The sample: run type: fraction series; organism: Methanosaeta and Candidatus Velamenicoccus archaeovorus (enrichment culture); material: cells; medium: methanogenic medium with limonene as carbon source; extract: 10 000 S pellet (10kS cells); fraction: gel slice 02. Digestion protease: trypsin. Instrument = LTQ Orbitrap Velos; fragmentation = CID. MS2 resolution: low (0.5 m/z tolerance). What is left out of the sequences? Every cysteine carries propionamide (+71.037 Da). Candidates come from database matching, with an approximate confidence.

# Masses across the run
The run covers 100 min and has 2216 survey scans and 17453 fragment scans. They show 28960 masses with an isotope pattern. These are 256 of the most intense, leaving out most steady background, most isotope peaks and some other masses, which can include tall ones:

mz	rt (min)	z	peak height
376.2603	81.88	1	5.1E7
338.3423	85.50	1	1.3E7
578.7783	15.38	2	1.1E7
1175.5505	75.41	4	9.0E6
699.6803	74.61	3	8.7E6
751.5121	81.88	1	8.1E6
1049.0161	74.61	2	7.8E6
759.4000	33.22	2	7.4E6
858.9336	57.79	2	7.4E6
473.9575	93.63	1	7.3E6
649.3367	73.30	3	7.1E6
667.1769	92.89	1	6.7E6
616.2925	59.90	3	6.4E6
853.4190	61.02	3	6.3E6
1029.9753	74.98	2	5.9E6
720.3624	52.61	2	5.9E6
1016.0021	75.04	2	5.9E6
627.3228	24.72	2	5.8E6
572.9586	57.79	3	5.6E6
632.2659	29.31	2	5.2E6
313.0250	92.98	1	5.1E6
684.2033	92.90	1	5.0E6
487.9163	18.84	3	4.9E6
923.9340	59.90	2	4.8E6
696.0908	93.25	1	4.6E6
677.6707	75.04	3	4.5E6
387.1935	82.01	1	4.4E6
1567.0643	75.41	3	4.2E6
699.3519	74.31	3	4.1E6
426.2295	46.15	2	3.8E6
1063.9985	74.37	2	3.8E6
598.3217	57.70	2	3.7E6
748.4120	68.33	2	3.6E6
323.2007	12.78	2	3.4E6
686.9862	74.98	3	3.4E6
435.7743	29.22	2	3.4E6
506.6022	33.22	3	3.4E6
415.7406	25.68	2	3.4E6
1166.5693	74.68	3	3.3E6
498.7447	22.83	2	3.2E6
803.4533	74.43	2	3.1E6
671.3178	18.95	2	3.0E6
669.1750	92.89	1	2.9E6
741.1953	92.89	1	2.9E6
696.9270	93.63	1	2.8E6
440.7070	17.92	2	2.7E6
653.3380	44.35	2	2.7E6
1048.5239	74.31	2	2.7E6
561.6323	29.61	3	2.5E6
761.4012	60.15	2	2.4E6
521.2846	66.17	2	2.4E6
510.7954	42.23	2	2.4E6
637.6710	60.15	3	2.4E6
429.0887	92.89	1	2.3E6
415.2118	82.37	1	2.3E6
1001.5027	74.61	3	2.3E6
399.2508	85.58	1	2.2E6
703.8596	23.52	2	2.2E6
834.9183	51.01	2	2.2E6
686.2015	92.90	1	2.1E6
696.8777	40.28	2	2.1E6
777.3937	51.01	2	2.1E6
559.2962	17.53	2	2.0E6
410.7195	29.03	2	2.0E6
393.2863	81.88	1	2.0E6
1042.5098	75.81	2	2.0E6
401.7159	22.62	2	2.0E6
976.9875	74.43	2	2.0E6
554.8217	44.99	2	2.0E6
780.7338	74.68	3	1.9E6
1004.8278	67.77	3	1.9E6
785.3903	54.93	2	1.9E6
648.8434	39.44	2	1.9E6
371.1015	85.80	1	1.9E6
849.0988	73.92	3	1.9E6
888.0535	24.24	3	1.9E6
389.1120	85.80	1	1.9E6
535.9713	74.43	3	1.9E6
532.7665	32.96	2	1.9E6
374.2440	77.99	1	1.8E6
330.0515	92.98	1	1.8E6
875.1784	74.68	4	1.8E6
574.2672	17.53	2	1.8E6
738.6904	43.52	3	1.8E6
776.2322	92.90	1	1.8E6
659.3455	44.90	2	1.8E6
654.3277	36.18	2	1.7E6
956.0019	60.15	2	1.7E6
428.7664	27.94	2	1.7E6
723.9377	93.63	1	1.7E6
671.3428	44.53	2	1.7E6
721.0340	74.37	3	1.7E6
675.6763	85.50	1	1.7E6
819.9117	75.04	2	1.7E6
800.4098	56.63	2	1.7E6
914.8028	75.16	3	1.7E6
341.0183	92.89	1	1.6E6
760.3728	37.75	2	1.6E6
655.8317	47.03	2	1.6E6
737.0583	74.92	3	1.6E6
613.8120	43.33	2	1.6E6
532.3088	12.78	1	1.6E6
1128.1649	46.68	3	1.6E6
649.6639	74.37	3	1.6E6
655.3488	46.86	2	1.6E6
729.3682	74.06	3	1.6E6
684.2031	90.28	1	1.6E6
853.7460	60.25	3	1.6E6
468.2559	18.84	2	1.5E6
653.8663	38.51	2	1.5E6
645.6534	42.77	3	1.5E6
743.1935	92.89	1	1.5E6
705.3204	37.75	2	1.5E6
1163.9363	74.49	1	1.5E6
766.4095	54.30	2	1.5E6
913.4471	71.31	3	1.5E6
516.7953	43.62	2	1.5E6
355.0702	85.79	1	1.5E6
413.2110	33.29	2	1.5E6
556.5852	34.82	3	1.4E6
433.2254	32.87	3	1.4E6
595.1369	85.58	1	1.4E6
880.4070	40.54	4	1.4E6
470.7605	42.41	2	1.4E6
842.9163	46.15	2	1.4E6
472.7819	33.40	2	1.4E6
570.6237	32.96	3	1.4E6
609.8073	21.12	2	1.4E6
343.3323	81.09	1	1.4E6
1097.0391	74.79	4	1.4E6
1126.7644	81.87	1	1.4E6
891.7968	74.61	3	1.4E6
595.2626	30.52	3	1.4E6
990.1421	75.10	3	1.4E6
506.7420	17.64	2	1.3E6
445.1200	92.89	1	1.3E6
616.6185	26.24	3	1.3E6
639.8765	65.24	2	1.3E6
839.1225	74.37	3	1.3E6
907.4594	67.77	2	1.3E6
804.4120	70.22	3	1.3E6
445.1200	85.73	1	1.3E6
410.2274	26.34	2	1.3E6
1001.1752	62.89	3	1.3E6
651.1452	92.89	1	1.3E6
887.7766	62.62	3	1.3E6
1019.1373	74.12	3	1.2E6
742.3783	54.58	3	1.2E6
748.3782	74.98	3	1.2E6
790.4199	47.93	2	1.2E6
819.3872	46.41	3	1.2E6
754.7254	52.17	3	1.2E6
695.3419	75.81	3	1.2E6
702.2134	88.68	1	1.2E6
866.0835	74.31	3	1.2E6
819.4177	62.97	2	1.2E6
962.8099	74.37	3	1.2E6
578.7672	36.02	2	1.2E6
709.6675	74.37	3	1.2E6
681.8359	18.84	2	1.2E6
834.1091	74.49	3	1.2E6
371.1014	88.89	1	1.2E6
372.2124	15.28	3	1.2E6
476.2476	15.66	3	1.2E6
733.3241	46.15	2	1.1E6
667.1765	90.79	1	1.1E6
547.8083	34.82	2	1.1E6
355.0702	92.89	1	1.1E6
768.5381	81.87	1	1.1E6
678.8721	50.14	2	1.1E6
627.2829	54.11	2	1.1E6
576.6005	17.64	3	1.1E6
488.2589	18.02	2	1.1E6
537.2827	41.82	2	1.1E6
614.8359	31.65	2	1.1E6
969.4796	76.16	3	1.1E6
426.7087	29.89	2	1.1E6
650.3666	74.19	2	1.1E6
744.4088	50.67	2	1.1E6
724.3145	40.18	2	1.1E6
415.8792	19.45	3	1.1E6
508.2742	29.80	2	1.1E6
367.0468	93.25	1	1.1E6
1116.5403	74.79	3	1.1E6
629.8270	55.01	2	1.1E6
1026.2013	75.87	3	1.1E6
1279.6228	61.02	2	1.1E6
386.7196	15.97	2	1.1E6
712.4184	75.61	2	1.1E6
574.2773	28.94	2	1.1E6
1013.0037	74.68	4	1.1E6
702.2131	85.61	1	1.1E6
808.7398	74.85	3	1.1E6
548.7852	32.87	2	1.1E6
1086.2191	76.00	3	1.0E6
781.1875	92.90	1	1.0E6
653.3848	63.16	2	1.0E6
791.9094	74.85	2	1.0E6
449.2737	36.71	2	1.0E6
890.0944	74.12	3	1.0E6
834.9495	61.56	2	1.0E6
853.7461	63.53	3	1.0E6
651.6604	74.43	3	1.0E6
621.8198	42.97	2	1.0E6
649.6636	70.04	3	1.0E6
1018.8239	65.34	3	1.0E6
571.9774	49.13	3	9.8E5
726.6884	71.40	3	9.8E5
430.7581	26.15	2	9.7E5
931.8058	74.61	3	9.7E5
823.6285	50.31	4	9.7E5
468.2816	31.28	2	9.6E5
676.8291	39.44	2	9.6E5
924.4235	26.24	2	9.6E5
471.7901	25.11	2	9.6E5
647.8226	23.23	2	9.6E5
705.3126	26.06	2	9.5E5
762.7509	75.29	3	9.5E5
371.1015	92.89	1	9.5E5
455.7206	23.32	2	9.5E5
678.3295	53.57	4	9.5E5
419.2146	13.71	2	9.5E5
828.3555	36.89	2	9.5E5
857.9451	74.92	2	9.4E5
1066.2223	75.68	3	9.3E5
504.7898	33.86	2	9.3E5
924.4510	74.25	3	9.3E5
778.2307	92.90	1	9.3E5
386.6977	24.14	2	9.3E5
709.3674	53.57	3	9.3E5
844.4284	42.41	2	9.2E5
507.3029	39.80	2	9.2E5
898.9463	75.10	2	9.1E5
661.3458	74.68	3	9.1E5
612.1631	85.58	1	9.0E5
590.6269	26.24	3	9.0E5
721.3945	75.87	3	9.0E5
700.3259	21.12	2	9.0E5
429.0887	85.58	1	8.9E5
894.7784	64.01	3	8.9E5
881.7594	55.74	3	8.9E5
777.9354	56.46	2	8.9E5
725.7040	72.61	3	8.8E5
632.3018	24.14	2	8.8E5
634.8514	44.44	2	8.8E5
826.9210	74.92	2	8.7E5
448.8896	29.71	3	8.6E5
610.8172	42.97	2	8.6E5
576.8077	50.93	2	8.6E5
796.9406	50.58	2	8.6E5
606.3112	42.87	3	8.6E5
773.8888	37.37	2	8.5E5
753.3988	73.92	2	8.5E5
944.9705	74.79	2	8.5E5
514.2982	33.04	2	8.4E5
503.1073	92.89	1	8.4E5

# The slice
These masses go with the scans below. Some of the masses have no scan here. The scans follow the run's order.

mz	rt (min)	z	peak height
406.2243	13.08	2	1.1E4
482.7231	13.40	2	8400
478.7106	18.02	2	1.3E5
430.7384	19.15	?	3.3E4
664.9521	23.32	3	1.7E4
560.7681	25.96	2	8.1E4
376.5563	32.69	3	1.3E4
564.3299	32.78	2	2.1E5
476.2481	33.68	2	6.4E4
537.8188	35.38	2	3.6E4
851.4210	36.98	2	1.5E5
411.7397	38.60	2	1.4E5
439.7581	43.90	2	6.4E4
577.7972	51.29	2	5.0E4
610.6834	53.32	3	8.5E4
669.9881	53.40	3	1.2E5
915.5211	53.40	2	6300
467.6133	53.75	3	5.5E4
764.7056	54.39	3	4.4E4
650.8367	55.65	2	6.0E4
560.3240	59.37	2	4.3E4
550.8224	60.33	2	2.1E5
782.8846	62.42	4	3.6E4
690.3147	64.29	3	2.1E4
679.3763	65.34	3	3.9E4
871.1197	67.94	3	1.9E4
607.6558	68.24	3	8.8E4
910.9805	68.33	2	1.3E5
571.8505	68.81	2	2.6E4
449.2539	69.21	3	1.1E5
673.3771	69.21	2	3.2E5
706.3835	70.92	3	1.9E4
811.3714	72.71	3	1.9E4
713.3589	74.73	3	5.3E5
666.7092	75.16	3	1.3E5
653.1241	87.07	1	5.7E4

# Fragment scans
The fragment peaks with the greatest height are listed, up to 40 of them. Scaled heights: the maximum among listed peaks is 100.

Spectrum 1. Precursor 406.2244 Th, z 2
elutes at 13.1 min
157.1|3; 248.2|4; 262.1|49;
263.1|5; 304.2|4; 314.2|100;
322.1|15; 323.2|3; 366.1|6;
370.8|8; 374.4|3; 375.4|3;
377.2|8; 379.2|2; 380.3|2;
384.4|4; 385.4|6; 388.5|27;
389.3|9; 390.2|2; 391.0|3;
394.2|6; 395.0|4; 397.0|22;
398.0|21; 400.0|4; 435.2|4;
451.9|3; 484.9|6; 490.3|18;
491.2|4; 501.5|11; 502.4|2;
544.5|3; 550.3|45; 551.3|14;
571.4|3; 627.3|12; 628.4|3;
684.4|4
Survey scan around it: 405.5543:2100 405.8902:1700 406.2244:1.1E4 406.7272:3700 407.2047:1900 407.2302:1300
Assignments: none made
Peptide call: unknown

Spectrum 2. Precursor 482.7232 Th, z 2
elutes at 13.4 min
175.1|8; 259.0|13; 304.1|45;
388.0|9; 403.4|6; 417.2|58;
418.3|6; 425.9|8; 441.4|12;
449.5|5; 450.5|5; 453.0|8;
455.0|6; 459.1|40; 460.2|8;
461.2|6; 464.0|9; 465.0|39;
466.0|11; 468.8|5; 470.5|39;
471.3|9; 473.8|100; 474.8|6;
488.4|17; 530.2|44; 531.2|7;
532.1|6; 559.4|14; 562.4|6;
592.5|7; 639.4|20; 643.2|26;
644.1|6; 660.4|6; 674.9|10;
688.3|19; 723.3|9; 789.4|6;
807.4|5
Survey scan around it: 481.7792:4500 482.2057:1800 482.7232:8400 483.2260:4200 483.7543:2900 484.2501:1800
Assignments: 175.1: y1+ +R, 304.1: y2+ +E, 417.2: y3+ +I, 488.4: y4+ +A, 559.4: y5+ +A, 688.3: y6+ +E, 259.0: b2-H2O+, 388.0: b3-H2O+, 459.1: b4-H2O+, 530.2: b5-H2O+, 643.2: b6-H2O+, 473.8: parent-H2O++, 460.2: b4-H2O+ isotope, 531.2: b5-H2O+ isotope, 644.1: b6-H2O+ isotope
Peptide call: EM(ox)EAAIER, 0.99

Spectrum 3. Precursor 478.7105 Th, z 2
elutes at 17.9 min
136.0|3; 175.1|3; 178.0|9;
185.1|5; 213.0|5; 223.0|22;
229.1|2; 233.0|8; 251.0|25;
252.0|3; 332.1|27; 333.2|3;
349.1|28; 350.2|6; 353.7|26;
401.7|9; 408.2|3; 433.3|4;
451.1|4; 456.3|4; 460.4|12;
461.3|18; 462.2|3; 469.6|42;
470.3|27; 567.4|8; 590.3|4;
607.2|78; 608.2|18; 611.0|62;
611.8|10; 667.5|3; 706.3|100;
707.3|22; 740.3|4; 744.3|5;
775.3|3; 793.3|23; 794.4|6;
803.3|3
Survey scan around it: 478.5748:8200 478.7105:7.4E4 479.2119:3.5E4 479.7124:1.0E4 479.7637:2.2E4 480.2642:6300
Assignments: 175.1: y1+ +R, 349.1: y2+ +C, 607.2: y4+ +EE, 706.3: y5+ +V, 353.7: y5++, 793.3: y6+ +S, 251.0: b2+ +YS, 350.2: b3+ +V, 775.3: y6-H2O+, 233.0: b2-H2O+, 223.0: a2+, 332.1: b3-H2O+ or y2-NH3+, 469.6: parent-H2O++, 707.3: y5+ isotope, 794.4: y6+ isotope
Peptide call: YSVEECR, 0.99

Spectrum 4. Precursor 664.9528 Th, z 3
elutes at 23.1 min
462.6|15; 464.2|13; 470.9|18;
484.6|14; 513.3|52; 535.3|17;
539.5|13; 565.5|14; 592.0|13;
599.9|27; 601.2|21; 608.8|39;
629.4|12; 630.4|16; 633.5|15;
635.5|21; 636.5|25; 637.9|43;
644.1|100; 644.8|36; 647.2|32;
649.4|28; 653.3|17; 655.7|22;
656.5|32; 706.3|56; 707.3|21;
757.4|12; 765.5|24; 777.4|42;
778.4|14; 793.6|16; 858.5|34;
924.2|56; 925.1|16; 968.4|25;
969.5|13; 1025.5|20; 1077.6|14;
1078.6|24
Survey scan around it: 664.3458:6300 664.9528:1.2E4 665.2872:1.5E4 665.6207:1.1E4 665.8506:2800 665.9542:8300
Assignments: 464.2: y4+, 706.3: y7+ +GGQ, 777.4: y8+ +A, 462.6: y9++ +M(ox), 1025.5: y10+ +T, 513.3: y10++, 968.4: b8+, 484.6: b8++, 535.3: b9++ +T, 608.8: b10++ +M(ox), 644.1: b11++ +A, 765.5: b14++ +GGQ, 858.5: b16++ +GE, 924.2: b17++ +M, 599.9: b10-H2O++, 635.5: b11-H2O++, 649.4: y6+ or b5+, 707.3: y7+ isotope, 778.4: y8+ isotope, 969.5: b8+ isotope
Peptide call: TM(ox)RDEYGVTM(ox)AGGQGEMK, 0.99

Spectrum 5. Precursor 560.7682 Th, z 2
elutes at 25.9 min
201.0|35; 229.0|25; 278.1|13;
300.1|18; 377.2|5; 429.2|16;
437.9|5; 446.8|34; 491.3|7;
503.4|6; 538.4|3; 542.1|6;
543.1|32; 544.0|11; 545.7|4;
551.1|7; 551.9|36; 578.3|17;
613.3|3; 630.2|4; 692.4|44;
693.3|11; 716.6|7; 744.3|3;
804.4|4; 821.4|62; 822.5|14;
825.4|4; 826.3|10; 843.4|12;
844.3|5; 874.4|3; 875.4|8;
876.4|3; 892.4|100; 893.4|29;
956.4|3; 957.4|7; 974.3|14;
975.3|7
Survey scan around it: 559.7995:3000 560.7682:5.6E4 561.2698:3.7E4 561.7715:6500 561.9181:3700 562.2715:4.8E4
Assignments: 278.1: y2+ +MK, 377.2: y3+ +V, 491.3: y4+ +N, 578.3: y5+ +S, 692.4: y6+ +N, 821.4: y7+ +E, 892.4: y8+ +A, 446.8: y8++, 503.4: y9++ +L, 229.0: b2+ +DL, 300.1: b3+ +A, 429.2: b4+ +E, 543.1: b5+ +N, 630.2: b6+ +S, 744.3: b7+ +N, 843.4: b8+ +V, 974.3: b9+ +M, 804.4: y7-NH3+, 874.4: y8-H2O+, 875.4: y8-NH3+, 613.3: b6-NH3+, 825.4: b8-H2O+, 826.3: b8-NH3+, 956.4: b9-H2O+, 957.4: b9-NH3+, 201.0: a2+, 551.9: parent-H2O++, 544.0: b5+ isotope, 693.3: y6+ isotope, 822.5: y7+ isotope, 844.3: b8+ isotope, 876.4: y8-NH3+ isotope, 893.4: y8+ isotope, 975.3: b9+ isotope
Peptide call: DLAENSNVMK, 0.99

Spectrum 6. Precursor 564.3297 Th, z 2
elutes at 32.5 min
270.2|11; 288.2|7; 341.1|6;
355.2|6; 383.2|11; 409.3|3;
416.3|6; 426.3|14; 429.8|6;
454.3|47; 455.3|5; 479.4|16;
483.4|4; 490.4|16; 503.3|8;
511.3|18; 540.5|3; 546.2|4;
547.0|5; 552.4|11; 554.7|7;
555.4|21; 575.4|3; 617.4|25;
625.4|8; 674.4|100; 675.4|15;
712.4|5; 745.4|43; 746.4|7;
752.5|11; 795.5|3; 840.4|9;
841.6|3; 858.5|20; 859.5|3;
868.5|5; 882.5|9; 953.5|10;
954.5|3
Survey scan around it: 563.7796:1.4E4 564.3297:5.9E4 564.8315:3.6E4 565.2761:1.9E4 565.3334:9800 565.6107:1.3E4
Assignments: 288.2: y2+ +LR, 416.3: y3+ +Q, 503.3: y4+ +S, 617.4: y6+ +GG, 674.4: y7+ +G, 745.4: y8+ +A, 858.5: y9+ +L, 429.8: y9++, 479.4: y10++ +V, 270.2: b3+ +GIV, 383.2: b4+ +L, 454.3: b5+ +A, 511.3: b6+ +G, 625.4: b8+ +GG, 712.4: b9+ +S, 840.4: b10+ +Q, 953.5: b11+ +L, 355.2: a4+, 426.3: a5+, 555.4: parent-H2O++, 455.3: b5+ isotope, 675.4: y7+ isotope, 746.4: y8+ isotope, 841.6: b10+ isotope, 859.5: y9+ isotope, 954.5: b11+ isotope
Peptide call: GIVLAGGGSQLR, 0.99

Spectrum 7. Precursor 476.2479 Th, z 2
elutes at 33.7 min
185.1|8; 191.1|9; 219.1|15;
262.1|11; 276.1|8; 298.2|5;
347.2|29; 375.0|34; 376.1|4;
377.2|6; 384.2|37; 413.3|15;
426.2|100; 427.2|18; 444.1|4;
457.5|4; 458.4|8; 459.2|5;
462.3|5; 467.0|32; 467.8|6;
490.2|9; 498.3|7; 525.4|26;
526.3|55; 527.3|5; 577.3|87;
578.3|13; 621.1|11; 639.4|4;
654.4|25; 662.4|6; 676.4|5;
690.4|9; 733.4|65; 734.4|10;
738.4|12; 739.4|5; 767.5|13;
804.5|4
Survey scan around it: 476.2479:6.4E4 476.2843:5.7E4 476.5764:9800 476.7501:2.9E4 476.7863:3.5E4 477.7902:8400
Assignments: 262.1: y2+ +SR, 377.2: y3+ +D, 490.2: y4+ +I, 577.3: y5+ +S, 676.4: y6+ +V, 733.4: y7+ +G, 804.5: y8+ +A, 219.1: b2+ +FA, 276.1: b3+ +G, 462.3: b5+ +VS, 690.4: b7+ +ID, 444.1: b5-H2O+, 191.1: a2+, 347.2: a4+, 662.4: a7+, 467.0: parent-H2O++, 578.3: y5+ isotope, 734.4: y7+ isotope
Peptide call: FAGVSIDSR, 0.99

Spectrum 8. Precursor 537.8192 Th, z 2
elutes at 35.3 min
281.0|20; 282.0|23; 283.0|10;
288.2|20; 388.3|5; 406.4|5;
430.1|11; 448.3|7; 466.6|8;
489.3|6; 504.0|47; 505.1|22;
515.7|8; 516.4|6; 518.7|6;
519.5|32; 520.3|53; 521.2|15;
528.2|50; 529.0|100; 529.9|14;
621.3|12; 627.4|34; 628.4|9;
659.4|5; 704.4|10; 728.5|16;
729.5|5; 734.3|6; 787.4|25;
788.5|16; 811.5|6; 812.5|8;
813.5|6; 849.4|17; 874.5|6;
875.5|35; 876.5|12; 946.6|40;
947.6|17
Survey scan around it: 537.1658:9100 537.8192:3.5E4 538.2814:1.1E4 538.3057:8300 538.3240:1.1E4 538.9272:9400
Assignments: 288.2: y2+ +LR, 627.4: y5+ +PLE, 728.5: y6+ +T, 875.5: y7+ +F, 946.6: y8+ +A, 448.3: b4+, 787.4: b7+ +PLE, 529.0: parent-H2O++, 628.4: y5+ isotope, 729.5: y6+ isotope, 788.5: b7+ isotope, 876.5: y7+ isotope, 947.6: y8+ isotope
Peptide call: KAFTPLELR, 0.99

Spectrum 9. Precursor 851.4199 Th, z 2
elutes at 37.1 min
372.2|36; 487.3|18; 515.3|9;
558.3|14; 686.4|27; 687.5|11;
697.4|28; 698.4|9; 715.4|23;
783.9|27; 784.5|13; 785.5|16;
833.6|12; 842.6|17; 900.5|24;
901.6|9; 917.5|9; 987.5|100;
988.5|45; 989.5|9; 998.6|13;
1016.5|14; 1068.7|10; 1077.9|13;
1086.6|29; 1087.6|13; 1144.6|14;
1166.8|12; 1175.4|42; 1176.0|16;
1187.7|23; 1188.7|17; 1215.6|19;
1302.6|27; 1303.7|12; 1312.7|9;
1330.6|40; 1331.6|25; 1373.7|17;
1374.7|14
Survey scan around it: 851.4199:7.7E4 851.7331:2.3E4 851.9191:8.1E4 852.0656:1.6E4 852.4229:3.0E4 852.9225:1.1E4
Assignments: 372.2: y3+ +PQK, 487.3: y4+ +D, 558.3: y5+ +A, 686.4: y6+ +Q, 785.5: y7+ +V, 900.5: y8+ +D, 987.5: y9+ +S, 1086.6: y10+ +V, 1187.7: y11+ +T, 1302.6: y12+ +D, 1373.7: y13+ +A, 515.3: b6+, 715.4: b8+ +TV, 917.5: b10+ +SD, 1016.5: b11+ +V, 1144.6: b12+ +Q, 1215.6: b13+ +A, 1330.6: b14+ +D, 697.4: b8-H2O+, 784.5: b9-H2O+, 998.6: b11-H2O+, 1312.7: b14-H2O+, 842.6: parent-H2O++, 698.4: b8-H2O+ isotope, 901.6: y8+ isotope, 988.5: y9+ isotope, 1087.6: y10+ isotope, 1188.7: y11+ isotope, 1303.7: y12+ isotope, 1331.6: b14+ isotope, 1374.7: y13+ isotope
Peptide call: TGGLADTVSDVQADPQK, 0.99

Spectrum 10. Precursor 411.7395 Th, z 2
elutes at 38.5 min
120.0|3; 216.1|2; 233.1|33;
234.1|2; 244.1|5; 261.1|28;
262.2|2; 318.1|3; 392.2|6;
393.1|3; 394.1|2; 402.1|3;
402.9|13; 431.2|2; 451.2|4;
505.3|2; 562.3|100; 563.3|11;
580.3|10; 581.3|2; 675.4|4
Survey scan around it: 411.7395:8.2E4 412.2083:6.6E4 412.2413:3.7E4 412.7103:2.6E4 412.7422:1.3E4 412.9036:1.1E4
Assignments: 392.2: y4+, 562.3: y6+ +GL, 675.4: y7+ +L, 261.1: b2+ +FL, 431.2: b4+ +GL, 216.1: y2-H2O+, 233.1: a2+, 402.9: parent-H2O++, 563.3: y6+ isotope
Peptide call: FLGLGTSK, 0.99

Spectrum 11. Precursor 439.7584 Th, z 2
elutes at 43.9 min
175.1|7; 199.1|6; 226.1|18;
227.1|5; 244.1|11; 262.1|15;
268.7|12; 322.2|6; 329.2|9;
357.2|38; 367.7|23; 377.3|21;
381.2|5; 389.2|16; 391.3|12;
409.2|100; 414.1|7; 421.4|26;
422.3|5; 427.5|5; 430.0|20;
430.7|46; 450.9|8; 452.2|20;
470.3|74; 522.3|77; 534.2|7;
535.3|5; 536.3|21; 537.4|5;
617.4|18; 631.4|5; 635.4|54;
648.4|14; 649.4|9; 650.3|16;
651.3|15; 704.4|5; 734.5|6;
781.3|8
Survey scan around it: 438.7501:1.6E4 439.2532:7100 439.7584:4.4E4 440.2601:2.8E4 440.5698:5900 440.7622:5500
Assignments: 175.1: y1+ +R, 262.1: y2+ +S, 409.2: y3+ +F, 522.3: y4+ +L, 635.4: y5+ +L, 734.5: y6+ +V, 367.7: y6++, 244.1: b3+ +GSV, 357.2: b4+ +L, 470.3: b5+ +L, 617.4: b6+ +F, 704.4: b7+ +S, 391.3: y3-H2O+, 226.1: b3-H2O+, 452.2: b5-H2O+, 430.7: parent-H2O++
Peptide call: GSVLLFSR, 0.99

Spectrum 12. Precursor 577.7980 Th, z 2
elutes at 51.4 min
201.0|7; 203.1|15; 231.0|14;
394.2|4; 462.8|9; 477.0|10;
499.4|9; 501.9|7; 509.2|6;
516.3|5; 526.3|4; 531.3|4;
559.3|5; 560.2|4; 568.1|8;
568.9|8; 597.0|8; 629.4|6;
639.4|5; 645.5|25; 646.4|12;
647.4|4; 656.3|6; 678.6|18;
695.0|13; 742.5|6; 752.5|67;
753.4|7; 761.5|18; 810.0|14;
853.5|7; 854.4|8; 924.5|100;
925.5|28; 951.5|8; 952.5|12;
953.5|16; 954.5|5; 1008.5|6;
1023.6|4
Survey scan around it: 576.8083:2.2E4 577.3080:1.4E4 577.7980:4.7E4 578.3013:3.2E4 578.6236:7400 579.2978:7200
Assignments: 499.4: y5+, 646.4: y6+ +F, 761.5: y7+ +D, 924.5: y8+ +Y, 462.8: y8++, 1023.6: y9+ +V, 231.0: b2+ +MV, 394.2: b3+ +Y, 509.2: b4+ +D, 656.3: b5+ +F, 951.5: b8+ +PVV, 1008.5: b9+ +G, 629.4: y6-NH3+, 203.1: a2+, 568.9: parent-H2O++, 647.4: y6+ isotope, 925.5: y8+ isotope
Peptide call: MVYDFPVVGK, 0.99

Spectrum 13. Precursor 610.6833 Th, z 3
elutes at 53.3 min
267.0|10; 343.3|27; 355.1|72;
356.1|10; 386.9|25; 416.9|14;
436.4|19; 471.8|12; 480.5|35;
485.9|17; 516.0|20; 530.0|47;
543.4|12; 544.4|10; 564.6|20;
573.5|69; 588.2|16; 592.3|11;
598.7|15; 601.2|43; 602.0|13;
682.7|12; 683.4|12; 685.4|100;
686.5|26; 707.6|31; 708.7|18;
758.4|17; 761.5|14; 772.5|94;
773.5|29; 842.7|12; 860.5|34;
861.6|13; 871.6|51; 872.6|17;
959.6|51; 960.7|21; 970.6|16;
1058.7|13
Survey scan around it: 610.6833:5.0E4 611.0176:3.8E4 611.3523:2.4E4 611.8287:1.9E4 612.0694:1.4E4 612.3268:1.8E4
Assignments: 685.4: y7+, 343.3: y7++, 772.5: y8+ +S, 386.9: y8++, 871.6: y9+ +V, 436.4: y9++, 970.6: y10+ +V, 485.9: y10++, 761.5: b6+, 860.5: b7+ +V, 959.6: b8+ +V, 480.5: b8++, 1058.7: b9+ +V, 530.0: b9++, 573.5: b10++ +S, 842.7: b16++, 564.6: b10-H2O++, 686.5: y7+ isotope, 773.5: y8+ isotope, 861.6: b7+ isotope, 872.6: y9+ isotope, 960.7: b8+ isotope
Peptide call: LKLENYVVVSPDVGGIK, 0.99

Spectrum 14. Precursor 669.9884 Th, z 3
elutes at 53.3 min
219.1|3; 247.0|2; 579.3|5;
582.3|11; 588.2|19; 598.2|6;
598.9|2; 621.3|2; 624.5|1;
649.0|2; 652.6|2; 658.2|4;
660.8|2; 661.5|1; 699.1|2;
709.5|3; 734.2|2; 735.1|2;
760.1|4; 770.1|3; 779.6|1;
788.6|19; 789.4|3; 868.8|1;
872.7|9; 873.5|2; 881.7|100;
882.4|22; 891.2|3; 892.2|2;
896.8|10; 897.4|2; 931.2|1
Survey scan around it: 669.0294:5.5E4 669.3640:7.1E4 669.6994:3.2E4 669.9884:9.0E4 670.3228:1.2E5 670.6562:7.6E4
Assignments: 709.5: y12++, 760.1: y13++ +T, 881.7: y15++ +WG, 588.2: y15+++, 247.0: b2+ +FV, 872.7: y15-H2O++, 219.1: a2+, 582.3: y15-H2O+++ or y15-NH3+++, 788.6: y14++ or y6+
Peptide call: FVWGTNLDEASNDIRDR, 0.90

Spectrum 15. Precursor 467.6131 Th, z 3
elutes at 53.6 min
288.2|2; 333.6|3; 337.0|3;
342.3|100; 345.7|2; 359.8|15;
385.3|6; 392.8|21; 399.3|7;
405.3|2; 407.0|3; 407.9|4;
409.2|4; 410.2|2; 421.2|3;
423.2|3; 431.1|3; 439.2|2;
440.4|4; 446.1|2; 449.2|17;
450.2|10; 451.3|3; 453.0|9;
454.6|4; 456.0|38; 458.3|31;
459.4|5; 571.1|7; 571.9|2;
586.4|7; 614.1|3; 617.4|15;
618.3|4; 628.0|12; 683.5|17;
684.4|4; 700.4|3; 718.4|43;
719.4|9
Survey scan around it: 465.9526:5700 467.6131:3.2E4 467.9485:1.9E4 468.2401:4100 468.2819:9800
Assignments: 288.2: y2+ +IR, 458.3: y4+ +GI, 586.4: y5+ +Q, 683.5: y6+ +P, 342.3: y6++, 392.8: y7++ +T, 449.2: y8++ +L, 617.4: b5+, 718.4: b6+ +T, 359.8: b6++, 628.0: y11-H2O++, 459.4: y4+ isotope, 618.3: b5+ isotope, 684.4: y6+ isotope, 719.4: b6+ isotope
Peptide call: KIFDLTPQGIIR, 0.99

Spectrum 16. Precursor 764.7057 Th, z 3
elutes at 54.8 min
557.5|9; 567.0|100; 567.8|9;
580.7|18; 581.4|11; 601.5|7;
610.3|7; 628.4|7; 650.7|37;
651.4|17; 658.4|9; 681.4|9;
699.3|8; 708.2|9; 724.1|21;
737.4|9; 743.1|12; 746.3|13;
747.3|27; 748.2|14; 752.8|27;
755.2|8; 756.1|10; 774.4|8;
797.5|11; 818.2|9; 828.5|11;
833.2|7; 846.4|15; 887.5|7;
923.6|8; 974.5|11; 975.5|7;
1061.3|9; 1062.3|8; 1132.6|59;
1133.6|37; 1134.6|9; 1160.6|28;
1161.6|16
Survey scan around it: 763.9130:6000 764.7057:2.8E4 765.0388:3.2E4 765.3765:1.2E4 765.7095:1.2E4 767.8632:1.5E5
Assignments: 658.4: y6+, 1132.6: y10+, 567.0: y10++, 724.1: y14++, 797.5: y15++ +F, 833.2: y16++ +A, 628.4: b6+, 699.3: b7+ +A, 846.4: b8+ +F, 974.5: b10+ +GA, 1160.6: b12+ +GE, 580.7: b12++, 818.2: b16++, 610.3: b6-H2O+, 681.4: b7-H2O+, 828.5: b8-H2O+, 975.5: b10+ isotope, 1133.6: y10+ isotope, 1161.6: b12+ isotope
Peptide call: EGKDVVAFGAGEPDFDTPDVVK, 0.90

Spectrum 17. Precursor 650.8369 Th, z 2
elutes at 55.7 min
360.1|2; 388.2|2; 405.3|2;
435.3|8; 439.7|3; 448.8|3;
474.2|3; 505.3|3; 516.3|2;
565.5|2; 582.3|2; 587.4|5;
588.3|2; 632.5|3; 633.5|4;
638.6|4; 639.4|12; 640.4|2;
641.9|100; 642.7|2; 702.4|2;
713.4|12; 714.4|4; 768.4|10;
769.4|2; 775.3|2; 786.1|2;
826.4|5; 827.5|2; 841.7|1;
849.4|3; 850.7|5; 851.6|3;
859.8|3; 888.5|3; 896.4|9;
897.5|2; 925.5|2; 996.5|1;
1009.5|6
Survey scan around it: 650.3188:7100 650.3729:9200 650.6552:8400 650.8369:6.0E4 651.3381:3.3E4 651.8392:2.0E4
Assignments: 435.3: y3+ +FLR, 582.3: y4+ +F, 639.4: y5+ +G, 768.4: y6+ +E, 896.4: y7+ +Q, 448.8: y7++, 1009.5: y8+ +I, 405.3: b3+ +QYI, 388.2: b3-NH3+, 516.3: b4-NH3+, 849.4: b7-NH3+, 641.9: parent-H2O++, 640.4: y5+ isotope, 769.4: y6+ isotope, 897.5: y7+ isotope
Peptide call: QYIQEGFFLR, 0.95

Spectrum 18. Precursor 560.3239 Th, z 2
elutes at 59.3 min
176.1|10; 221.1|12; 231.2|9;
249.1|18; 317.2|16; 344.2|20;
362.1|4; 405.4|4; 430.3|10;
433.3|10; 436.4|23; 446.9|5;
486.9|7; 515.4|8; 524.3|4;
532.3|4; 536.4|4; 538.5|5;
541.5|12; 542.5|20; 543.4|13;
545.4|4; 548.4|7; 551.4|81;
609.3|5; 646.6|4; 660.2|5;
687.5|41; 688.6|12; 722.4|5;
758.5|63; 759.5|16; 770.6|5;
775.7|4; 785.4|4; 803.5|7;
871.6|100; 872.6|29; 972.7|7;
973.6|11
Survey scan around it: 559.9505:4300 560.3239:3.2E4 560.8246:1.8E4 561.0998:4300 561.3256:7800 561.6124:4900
Assignments: 317.2: y3+ +GLK, 430.3: y4+ +L, 687.5: y6+ +QE, 758.5: y7+ +A, 871.6: y8+ +L, 436.4: y8++, 972.7: y9+ +T, 486.9: y9++, 249.1: b2+ +FT, 433.3: b4+ +LA, 803.5: b7+ +QEL, 973.6: b9+ +GL, 541.5: y5-H2O+, 542.5: y5-NH3+, 231.2: b2-H2O+, 344.2: b3-H2O+, 785.4: b7-H2O+, 221.1: a2+, 405.4: a4+, 551.4: parent-H2O++, 688.6: y6+ isotope, 759.5: y7+ isotope, 872.6: y8+ isotope
Peptide call: FTLAQELGLK, 0.99

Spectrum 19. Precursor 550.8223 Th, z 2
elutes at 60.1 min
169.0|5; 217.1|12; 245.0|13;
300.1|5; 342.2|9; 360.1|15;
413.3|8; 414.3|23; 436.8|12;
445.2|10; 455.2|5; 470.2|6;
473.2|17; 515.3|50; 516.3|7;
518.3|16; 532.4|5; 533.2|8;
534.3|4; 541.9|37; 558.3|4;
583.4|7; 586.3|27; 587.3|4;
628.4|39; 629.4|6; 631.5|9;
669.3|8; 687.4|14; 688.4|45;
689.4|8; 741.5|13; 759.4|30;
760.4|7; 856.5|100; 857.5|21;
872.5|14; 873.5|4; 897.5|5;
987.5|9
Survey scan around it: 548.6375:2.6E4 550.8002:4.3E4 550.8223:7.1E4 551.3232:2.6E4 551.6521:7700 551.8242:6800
Assignments: 414.3: y4+, 515.3: y5+ +T, 628.4: y6+ +L, 741.5: y7+ +L, 856.5: y8+ +D, 987.5: y9+ +M, 245.0: b2+ +IM, 360.1: b3+ +D, 473.2: b4+ +L, 586.3: b5+ +L, 687.4: b6+ +T, 897.5: b8+ +PI, 300.1: y3-NH3+, 342.2: b3-H2O+, 455.2: b4-H2O+, 669.3: b6-H2O+, 217.1: a2+, 445.2: a4+, 558.3: a5+, 541.9: parent-H2O++, 516.3: y5+ isotope, 587.3: b5+ isotope, 629.4: y6+ isotope, 857.5: y8+ isotope
Peptide call: IMDLLTPIGK, 0.99

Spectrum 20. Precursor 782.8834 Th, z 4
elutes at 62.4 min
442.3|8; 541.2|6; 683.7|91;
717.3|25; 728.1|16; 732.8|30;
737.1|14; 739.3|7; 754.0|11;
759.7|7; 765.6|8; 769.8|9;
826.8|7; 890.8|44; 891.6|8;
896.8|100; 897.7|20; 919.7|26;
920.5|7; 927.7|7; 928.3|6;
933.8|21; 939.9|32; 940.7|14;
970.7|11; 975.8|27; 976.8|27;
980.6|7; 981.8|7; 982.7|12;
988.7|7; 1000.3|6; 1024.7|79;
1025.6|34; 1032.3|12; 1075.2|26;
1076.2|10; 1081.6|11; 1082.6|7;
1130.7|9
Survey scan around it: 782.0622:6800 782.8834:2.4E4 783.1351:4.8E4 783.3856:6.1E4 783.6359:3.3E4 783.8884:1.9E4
Assignments: 890.8: y15++, 919.7: y16++ +G, 975.8: y17++ +I, 1024.7: y18++ +P, 683.7: y18+++, 1075.2: y19++ +T, 717.3: y19+++, 896.8: y24+++, 939.9: y25+++ +E, 442.3: b4+, 739.3: b7+ +PIS, 980.6: b9+ +LQ, 1081.6: b10+ +T, 732.8: b14++, 1082.6: b10+ isotope
Peptide call: IAQEPISLQTPIGDEGDTHFGDFIEDKR, 0.90

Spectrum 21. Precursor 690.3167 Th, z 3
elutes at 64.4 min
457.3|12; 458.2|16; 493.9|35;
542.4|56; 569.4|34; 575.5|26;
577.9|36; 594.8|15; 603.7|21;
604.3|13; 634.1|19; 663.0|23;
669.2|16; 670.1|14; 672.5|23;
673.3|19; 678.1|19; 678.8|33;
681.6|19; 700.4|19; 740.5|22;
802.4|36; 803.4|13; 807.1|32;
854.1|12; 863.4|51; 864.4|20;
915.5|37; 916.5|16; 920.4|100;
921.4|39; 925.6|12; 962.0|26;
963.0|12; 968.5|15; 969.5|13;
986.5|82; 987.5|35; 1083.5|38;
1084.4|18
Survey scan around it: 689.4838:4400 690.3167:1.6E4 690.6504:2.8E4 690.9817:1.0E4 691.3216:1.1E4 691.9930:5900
Assignments: none made
Peptide call: unknown

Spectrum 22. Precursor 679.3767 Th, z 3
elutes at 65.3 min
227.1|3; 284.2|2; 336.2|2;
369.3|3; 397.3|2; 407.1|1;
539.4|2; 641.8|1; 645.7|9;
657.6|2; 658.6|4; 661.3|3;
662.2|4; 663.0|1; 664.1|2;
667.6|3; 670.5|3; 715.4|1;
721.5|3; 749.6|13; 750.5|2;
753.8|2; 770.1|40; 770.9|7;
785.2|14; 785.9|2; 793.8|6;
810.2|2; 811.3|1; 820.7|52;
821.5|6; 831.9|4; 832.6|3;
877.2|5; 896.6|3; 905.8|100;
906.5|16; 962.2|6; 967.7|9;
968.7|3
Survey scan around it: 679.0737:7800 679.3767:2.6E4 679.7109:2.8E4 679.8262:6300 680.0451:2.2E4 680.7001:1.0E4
Assignments: 749.6: y15++, 785.2: y16++ +A, 820.7: y17++ +A, 877.2: y18++ +I, 905.8: y19++ +G, 962.2: y20++ +L, 227.1: b2+ +IL, 284.2: b3+ +G, 661.3: b14++, 896.6: y19-H2O++, 369.3: a4+
Peptide call: ILGIAAPFGHDASAALLVDGK, 0.90

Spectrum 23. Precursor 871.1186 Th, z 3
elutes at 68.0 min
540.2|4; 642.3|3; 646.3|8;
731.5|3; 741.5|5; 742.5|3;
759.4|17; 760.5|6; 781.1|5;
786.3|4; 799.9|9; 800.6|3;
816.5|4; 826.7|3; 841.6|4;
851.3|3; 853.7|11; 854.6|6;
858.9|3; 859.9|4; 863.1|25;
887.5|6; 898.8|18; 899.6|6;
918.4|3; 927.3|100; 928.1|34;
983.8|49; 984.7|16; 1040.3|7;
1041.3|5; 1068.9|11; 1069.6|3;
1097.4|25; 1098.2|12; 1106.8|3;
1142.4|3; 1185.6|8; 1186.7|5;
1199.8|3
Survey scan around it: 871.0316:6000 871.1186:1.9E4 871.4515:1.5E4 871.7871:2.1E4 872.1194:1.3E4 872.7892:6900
Assignments: none made
Peptide call: no confident match

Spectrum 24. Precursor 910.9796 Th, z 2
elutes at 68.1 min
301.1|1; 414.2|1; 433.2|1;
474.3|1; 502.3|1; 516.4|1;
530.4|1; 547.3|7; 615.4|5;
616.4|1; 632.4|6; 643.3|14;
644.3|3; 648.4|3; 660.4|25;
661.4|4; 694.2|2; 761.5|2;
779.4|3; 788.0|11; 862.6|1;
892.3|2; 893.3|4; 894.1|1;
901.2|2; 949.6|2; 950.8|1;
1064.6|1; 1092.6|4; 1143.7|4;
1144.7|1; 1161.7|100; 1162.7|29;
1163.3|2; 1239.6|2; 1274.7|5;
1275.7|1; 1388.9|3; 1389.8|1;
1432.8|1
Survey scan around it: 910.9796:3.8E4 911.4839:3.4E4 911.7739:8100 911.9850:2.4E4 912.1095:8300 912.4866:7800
Assignments: 648.4: y6+, 761.5: y7+ +L, 949.6: y9+ +ST, 1161.7: y11+ +PD, 1388.9: y13+ +NI, 788.0: y14++ +W, 433.2: b3+ +FVW, 660.4: b5+ +NI, 1432.8: b13+, 1143.7: y11-H2O+, 643.3: b5-NH3+, 632.4: a5+, 644.3: b5-NH3+ isotope, 661.4: b5+ isotope, 950.8: y9+ isotope, 1162.7: y11+ isotope, 1389.8: y13+ isotope
Peptide call: FVWNIPDSTLTGTTLR, 0.99

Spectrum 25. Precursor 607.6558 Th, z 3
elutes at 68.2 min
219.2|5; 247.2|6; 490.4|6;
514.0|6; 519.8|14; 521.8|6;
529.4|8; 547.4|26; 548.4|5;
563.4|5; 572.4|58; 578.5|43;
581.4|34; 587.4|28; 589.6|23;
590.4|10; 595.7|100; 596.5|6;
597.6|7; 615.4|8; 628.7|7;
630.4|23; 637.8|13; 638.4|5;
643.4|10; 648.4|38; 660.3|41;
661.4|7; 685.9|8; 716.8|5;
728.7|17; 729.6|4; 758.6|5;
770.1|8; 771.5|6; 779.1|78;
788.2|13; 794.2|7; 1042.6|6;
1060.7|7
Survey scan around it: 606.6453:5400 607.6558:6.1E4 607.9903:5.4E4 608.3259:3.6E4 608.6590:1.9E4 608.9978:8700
Same neutral mass as scan 24, at another charge and at about the same time. The peaks in common include scan 24's b5+, y6+ and y14++.
Assignments: 490.4: y4+, 648.4: y6+ +TG, 581.4: y11++, 788.2: y14++ +WNI, 247.2: b2+ +FV, 660.3: b5+ +WNI, 1060.7: b9+, 587.4: b10++ +L, 630.4: y6-H2O+, 572.4: y11-H2O++, 685.9: y13-H2O++, 779.1: y14-H2O++, 643.4: b5-NH3+, 1042.6: b9-H2O+, 521.8: b9-H2O++, 578.5: b10-H2O++, 758.6: b14-H2O++, 219.2: a2+, 529.4: y5-H2O+ or b4-H2O+, 547.4: y5+ or b4+, 637.8: y12++ or b11++, 661.4: b5+ isotope
Peptide call: FVWNIPDSTLTGTTLR, 0.90

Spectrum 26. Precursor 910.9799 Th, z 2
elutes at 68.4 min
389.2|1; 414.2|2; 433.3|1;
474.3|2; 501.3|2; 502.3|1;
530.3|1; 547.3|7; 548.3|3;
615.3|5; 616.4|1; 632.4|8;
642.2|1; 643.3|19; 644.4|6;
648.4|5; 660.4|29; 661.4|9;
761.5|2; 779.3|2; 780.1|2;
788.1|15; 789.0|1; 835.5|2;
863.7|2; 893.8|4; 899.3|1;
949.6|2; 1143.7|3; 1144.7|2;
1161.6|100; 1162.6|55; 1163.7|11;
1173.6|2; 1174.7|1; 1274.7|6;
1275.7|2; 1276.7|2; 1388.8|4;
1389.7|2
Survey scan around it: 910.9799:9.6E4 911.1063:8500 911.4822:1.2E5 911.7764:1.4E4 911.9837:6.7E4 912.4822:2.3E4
The same neutral mass as scan 25, in a different charge state and at about the same time. Recurring here: scan 25's b5+, y6+ and y14++.
Assignments: 389.2: y3+ +TLR, 648.4: y6+ +TGT, 761.5: y7+ +L, 949.6: y9+ +ST, 1161.6: y11+ +PD, 1388.8: y13+ +NI, 788.1: y14++ +W, 660.4: b5+, 1173.6: b10+, 1143.7: y11-H2O+, 643.3: b5-NH3+, 632.4: a5+, 644.4: b5-NH3+ isotope, 661.4: b5+ isotope, 1144.7: y11-H2O+ isotope, 1162.6: y11+ isotope, 1174.7: b10+ isotope, 1389.7: y13+ isotope
Peptide call: FVWNIPDSTLTGTTLR, 0.99

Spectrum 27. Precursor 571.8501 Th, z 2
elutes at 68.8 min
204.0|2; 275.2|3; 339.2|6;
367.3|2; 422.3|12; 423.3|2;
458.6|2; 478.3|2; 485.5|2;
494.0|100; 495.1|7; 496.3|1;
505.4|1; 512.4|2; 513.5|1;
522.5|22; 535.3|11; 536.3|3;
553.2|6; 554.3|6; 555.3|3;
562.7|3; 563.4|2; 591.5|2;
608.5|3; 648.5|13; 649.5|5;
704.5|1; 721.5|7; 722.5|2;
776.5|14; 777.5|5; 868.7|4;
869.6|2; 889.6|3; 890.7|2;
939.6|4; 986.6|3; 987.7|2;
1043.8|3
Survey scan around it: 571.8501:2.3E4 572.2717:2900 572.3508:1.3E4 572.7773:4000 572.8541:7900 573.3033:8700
Assignments: 275.2: y3+ +AGK, 422.3: y4+ +F, 535.3: y5+ +L, 648.5: y6+ +I, 776.5: y7+ +Q, 889.6: y8+ +L, 986.6: y9+ +P, 494.0: y9++, 1043.8: y10+ +G, 522.5: y10++, 367.3: b4+, 608.5: b6+ +QI, 721.5: b7+ +L, 868.7: b8+ +F, 939.6: b9+ +A, 478.3: b5-NH3+, 704.5: b7-NH3+, 339.2: a4+, 423.3: y4+ isotope, 536.3: y5+ isotope, 649.5: y6+ isotope, 722.5: b7+ isotope, 777.5: y7+ isotope, 869.6: b8+ isotope, 890.7: y8+ isotope, 987.7: y9+ isotope
Peptide call: VGPLQILFAGK, 0.99

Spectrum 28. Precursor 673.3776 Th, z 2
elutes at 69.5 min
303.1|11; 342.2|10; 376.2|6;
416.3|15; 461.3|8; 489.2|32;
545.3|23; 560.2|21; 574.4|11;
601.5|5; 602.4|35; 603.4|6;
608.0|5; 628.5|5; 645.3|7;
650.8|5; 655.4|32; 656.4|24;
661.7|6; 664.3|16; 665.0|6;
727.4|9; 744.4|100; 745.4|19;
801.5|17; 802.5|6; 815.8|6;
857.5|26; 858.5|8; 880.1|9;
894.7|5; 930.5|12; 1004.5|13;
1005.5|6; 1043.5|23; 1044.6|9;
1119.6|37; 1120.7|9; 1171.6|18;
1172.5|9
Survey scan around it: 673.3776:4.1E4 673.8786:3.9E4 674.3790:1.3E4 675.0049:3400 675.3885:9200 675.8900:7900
Assignments: 303.1: y2+ +QR, 416.3: y3+ +L, 545.3: y4+ +E, 744.4: y6+ +AQ, 857.5: y7+ +I, 1004.5: y8+ +F, 1119.6: y9+ +D, 560.2: y9++, 342.2: b3+ +ILD, 489.2: b4+ +F, 602.4: b5+ +I, 801.5: b7+ +AQ, 930.5: b8+ +E, 1043.5: b9+ +L, 1171.6: b10+ +Q, 727.4: y6-NH3+, 608.0: y10-H2O++, 655.4: b6-H2O+, 461.3: a4+, 574.4: a5+, 664.3: parent-H2O++, 603.4: b5+ isotope, 745.4: y6+ isotope, 802.5: b7+ isotope, 858.5: y7+ isotope, 1005.5: y8+ isotope, 1044.6: b9+ isotope, 1120.7: y9+ isotope, 1172.5: b10+ isotope
Peptide call: ILDFIAQELQR, 0.99

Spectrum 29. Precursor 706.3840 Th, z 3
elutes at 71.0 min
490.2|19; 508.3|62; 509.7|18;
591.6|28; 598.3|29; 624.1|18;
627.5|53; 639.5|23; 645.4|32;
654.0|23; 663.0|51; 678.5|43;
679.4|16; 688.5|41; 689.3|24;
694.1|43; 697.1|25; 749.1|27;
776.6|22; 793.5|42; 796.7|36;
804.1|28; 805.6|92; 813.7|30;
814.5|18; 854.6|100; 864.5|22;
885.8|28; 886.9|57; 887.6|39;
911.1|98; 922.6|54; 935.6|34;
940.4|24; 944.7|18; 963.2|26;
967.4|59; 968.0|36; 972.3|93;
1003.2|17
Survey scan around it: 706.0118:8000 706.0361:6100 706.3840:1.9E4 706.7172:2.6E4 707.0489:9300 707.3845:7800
Assignments: 508.3: y4+, 678.5: y6+ +GI, 793.5: y7+ +D, 864.5: y8+ +A, 935.6: y9+ +A, 940.4: b9+, 627.5: b12++ +LEA, 663.0: b13++ +A, 749.1: b15++ +DG, 805.6: b16++ +I, 886.9: b17++ +Y, 922.6: b18++ +A, 972.3: b19++ +V, 490.2: y4-H2O+, 654.0: b13-H2O++, 963.2: b19-H2O++, 679.4: y6+ isotope
Peptide call: RLEGNIGSILEAADGIYAVR, 0.99

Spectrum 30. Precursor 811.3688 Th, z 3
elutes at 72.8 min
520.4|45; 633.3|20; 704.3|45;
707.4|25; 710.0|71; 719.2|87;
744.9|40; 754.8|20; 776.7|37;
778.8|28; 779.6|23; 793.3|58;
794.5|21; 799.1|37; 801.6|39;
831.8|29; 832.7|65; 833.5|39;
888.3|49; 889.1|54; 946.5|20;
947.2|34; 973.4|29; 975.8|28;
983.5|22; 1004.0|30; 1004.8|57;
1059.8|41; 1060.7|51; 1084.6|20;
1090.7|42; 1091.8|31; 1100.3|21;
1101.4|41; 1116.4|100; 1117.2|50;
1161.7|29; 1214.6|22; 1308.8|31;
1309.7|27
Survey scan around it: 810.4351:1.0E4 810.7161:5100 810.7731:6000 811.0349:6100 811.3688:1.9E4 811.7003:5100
Assignments: none made
Peptide call: no confident match

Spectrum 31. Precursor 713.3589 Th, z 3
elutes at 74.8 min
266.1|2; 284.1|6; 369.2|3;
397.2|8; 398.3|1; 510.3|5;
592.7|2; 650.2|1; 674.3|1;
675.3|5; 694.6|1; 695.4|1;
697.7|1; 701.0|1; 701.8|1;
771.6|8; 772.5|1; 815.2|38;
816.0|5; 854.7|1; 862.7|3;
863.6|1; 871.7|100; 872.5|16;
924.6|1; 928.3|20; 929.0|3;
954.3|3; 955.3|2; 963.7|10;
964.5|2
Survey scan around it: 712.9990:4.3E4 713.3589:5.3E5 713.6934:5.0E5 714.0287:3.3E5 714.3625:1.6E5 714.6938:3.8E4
Assignments: 592.7: y10++, 771.6: y13++ +EID, 815.2: y14++ +S, 871.7: y15++ +I, 928.3: y16++ +I, 963.7: y17++ +A, 675.3: y18+++ +P, 284.1: b3+ +DPA, 397.2: b4+ +I, 510.3: b5+ +I, 369.2: a4+, 398.3: b4+ isotope
Peptide call: DPAIISEIDGFVEFSENKK, 0.90

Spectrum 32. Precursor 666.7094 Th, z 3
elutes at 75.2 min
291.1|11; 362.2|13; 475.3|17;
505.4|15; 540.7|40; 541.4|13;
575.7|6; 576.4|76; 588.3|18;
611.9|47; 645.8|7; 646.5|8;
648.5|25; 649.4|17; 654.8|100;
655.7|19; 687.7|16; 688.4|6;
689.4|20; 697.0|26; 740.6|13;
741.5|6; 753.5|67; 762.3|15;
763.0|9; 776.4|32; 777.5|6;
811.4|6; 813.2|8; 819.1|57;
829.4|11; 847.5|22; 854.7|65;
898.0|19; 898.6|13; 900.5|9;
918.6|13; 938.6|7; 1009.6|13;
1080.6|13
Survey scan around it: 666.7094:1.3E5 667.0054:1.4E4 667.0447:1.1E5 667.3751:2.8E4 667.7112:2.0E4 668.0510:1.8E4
Assignments: 291.1: y3+ +SGK, 362.2: y4+ +A, 475.3: y5+ +L, 588.3: y6+ +L, 689.4: y7+ +T, 776.4: y8+ +S, 847.5: y9+ +A, 918.6: y10+ +A, 900.5: y19++, 938.6: b9+, 1009.6: b10+ +A, 505.4: b10++, 1080.6: b11+ +A, 540.7: b11++, 576.4: b12++ +A, 611.9: b13++ +A, 762.3: b16++ +STL, 819.1: b17++ +L, 854.7: b18++ +A, 898.0: b19++ +S, 829.4: y9-H2O+, 646.5: b14-H2O++, 697.0: b15-H2O++, 753.5: b16-H2O++, 777.5: y8+ isotope
Peptide call: TPLGLLDIDAAAASTLLASGK, 0.99

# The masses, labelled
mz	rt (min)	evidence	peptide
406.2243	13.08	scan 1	unknown
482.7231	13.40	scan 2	EM(ox)EAAIER
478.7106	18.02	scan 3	YSVEECR
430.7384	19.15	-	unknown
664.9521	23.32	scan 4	TM(ox)RDEYGVTM(ox)AGGQGEMK
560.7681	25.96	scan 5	DLAENSNVMK
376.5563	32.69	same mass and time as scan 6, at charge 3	GIVLAGGGSQLR
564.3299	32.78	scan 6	GIVLAGGGSQLR
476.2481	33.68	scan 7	FAGVSIDSR
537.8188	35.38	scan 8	KAFTPLELR
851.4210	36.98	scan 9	TGGLADTVSDVQADPQK
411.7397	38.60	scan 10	FLGLGTSK
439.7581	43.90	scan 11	GSVLLFSR
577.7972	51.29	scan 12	MVYDFPVVGK
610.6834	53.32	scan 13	LKLENYVVVSPDVGGIK
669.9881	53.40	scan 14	FVWGTNLDEASNDIRDR
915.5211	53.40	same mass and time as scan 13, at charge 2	LKLENYVVVSPDVGGIK
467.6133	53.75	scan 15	KIFDLTPQGIIR
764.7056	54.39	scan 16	EGKDVVAFGAGEPDFDTPDVVK
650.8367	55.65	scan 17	QYIQEGFFLR
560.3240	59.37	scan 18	FTLAQELGLK
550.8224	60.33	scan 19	IMDLLTPIGK
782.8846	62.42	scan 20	IAQEPISLQTPIGDEGDTHFGDFIEDKR
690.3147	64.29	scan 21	unknown
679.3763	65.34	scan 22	ILGIAAPFGHDASAALLVDGK
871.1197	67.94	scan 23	unknown
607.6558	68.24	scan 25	FVWNIPDSTLTGTTLR
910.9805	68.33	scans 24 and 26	FVWNIPDSTLTGTTLR
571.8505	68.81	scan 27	VGPLQILFAGK
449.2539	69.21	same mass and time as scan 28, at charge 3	ILDFIAQELQR
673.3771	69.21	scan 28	ILDFIAQELQR
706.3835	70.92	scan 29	RLEGNIGSILEAADGIYAVR
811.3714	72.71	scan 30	unknown
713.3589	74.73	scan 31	DPAIISEIDGFVEFSENKK
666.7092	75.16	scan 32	TPLGLLDIDAAAASTLLASGK
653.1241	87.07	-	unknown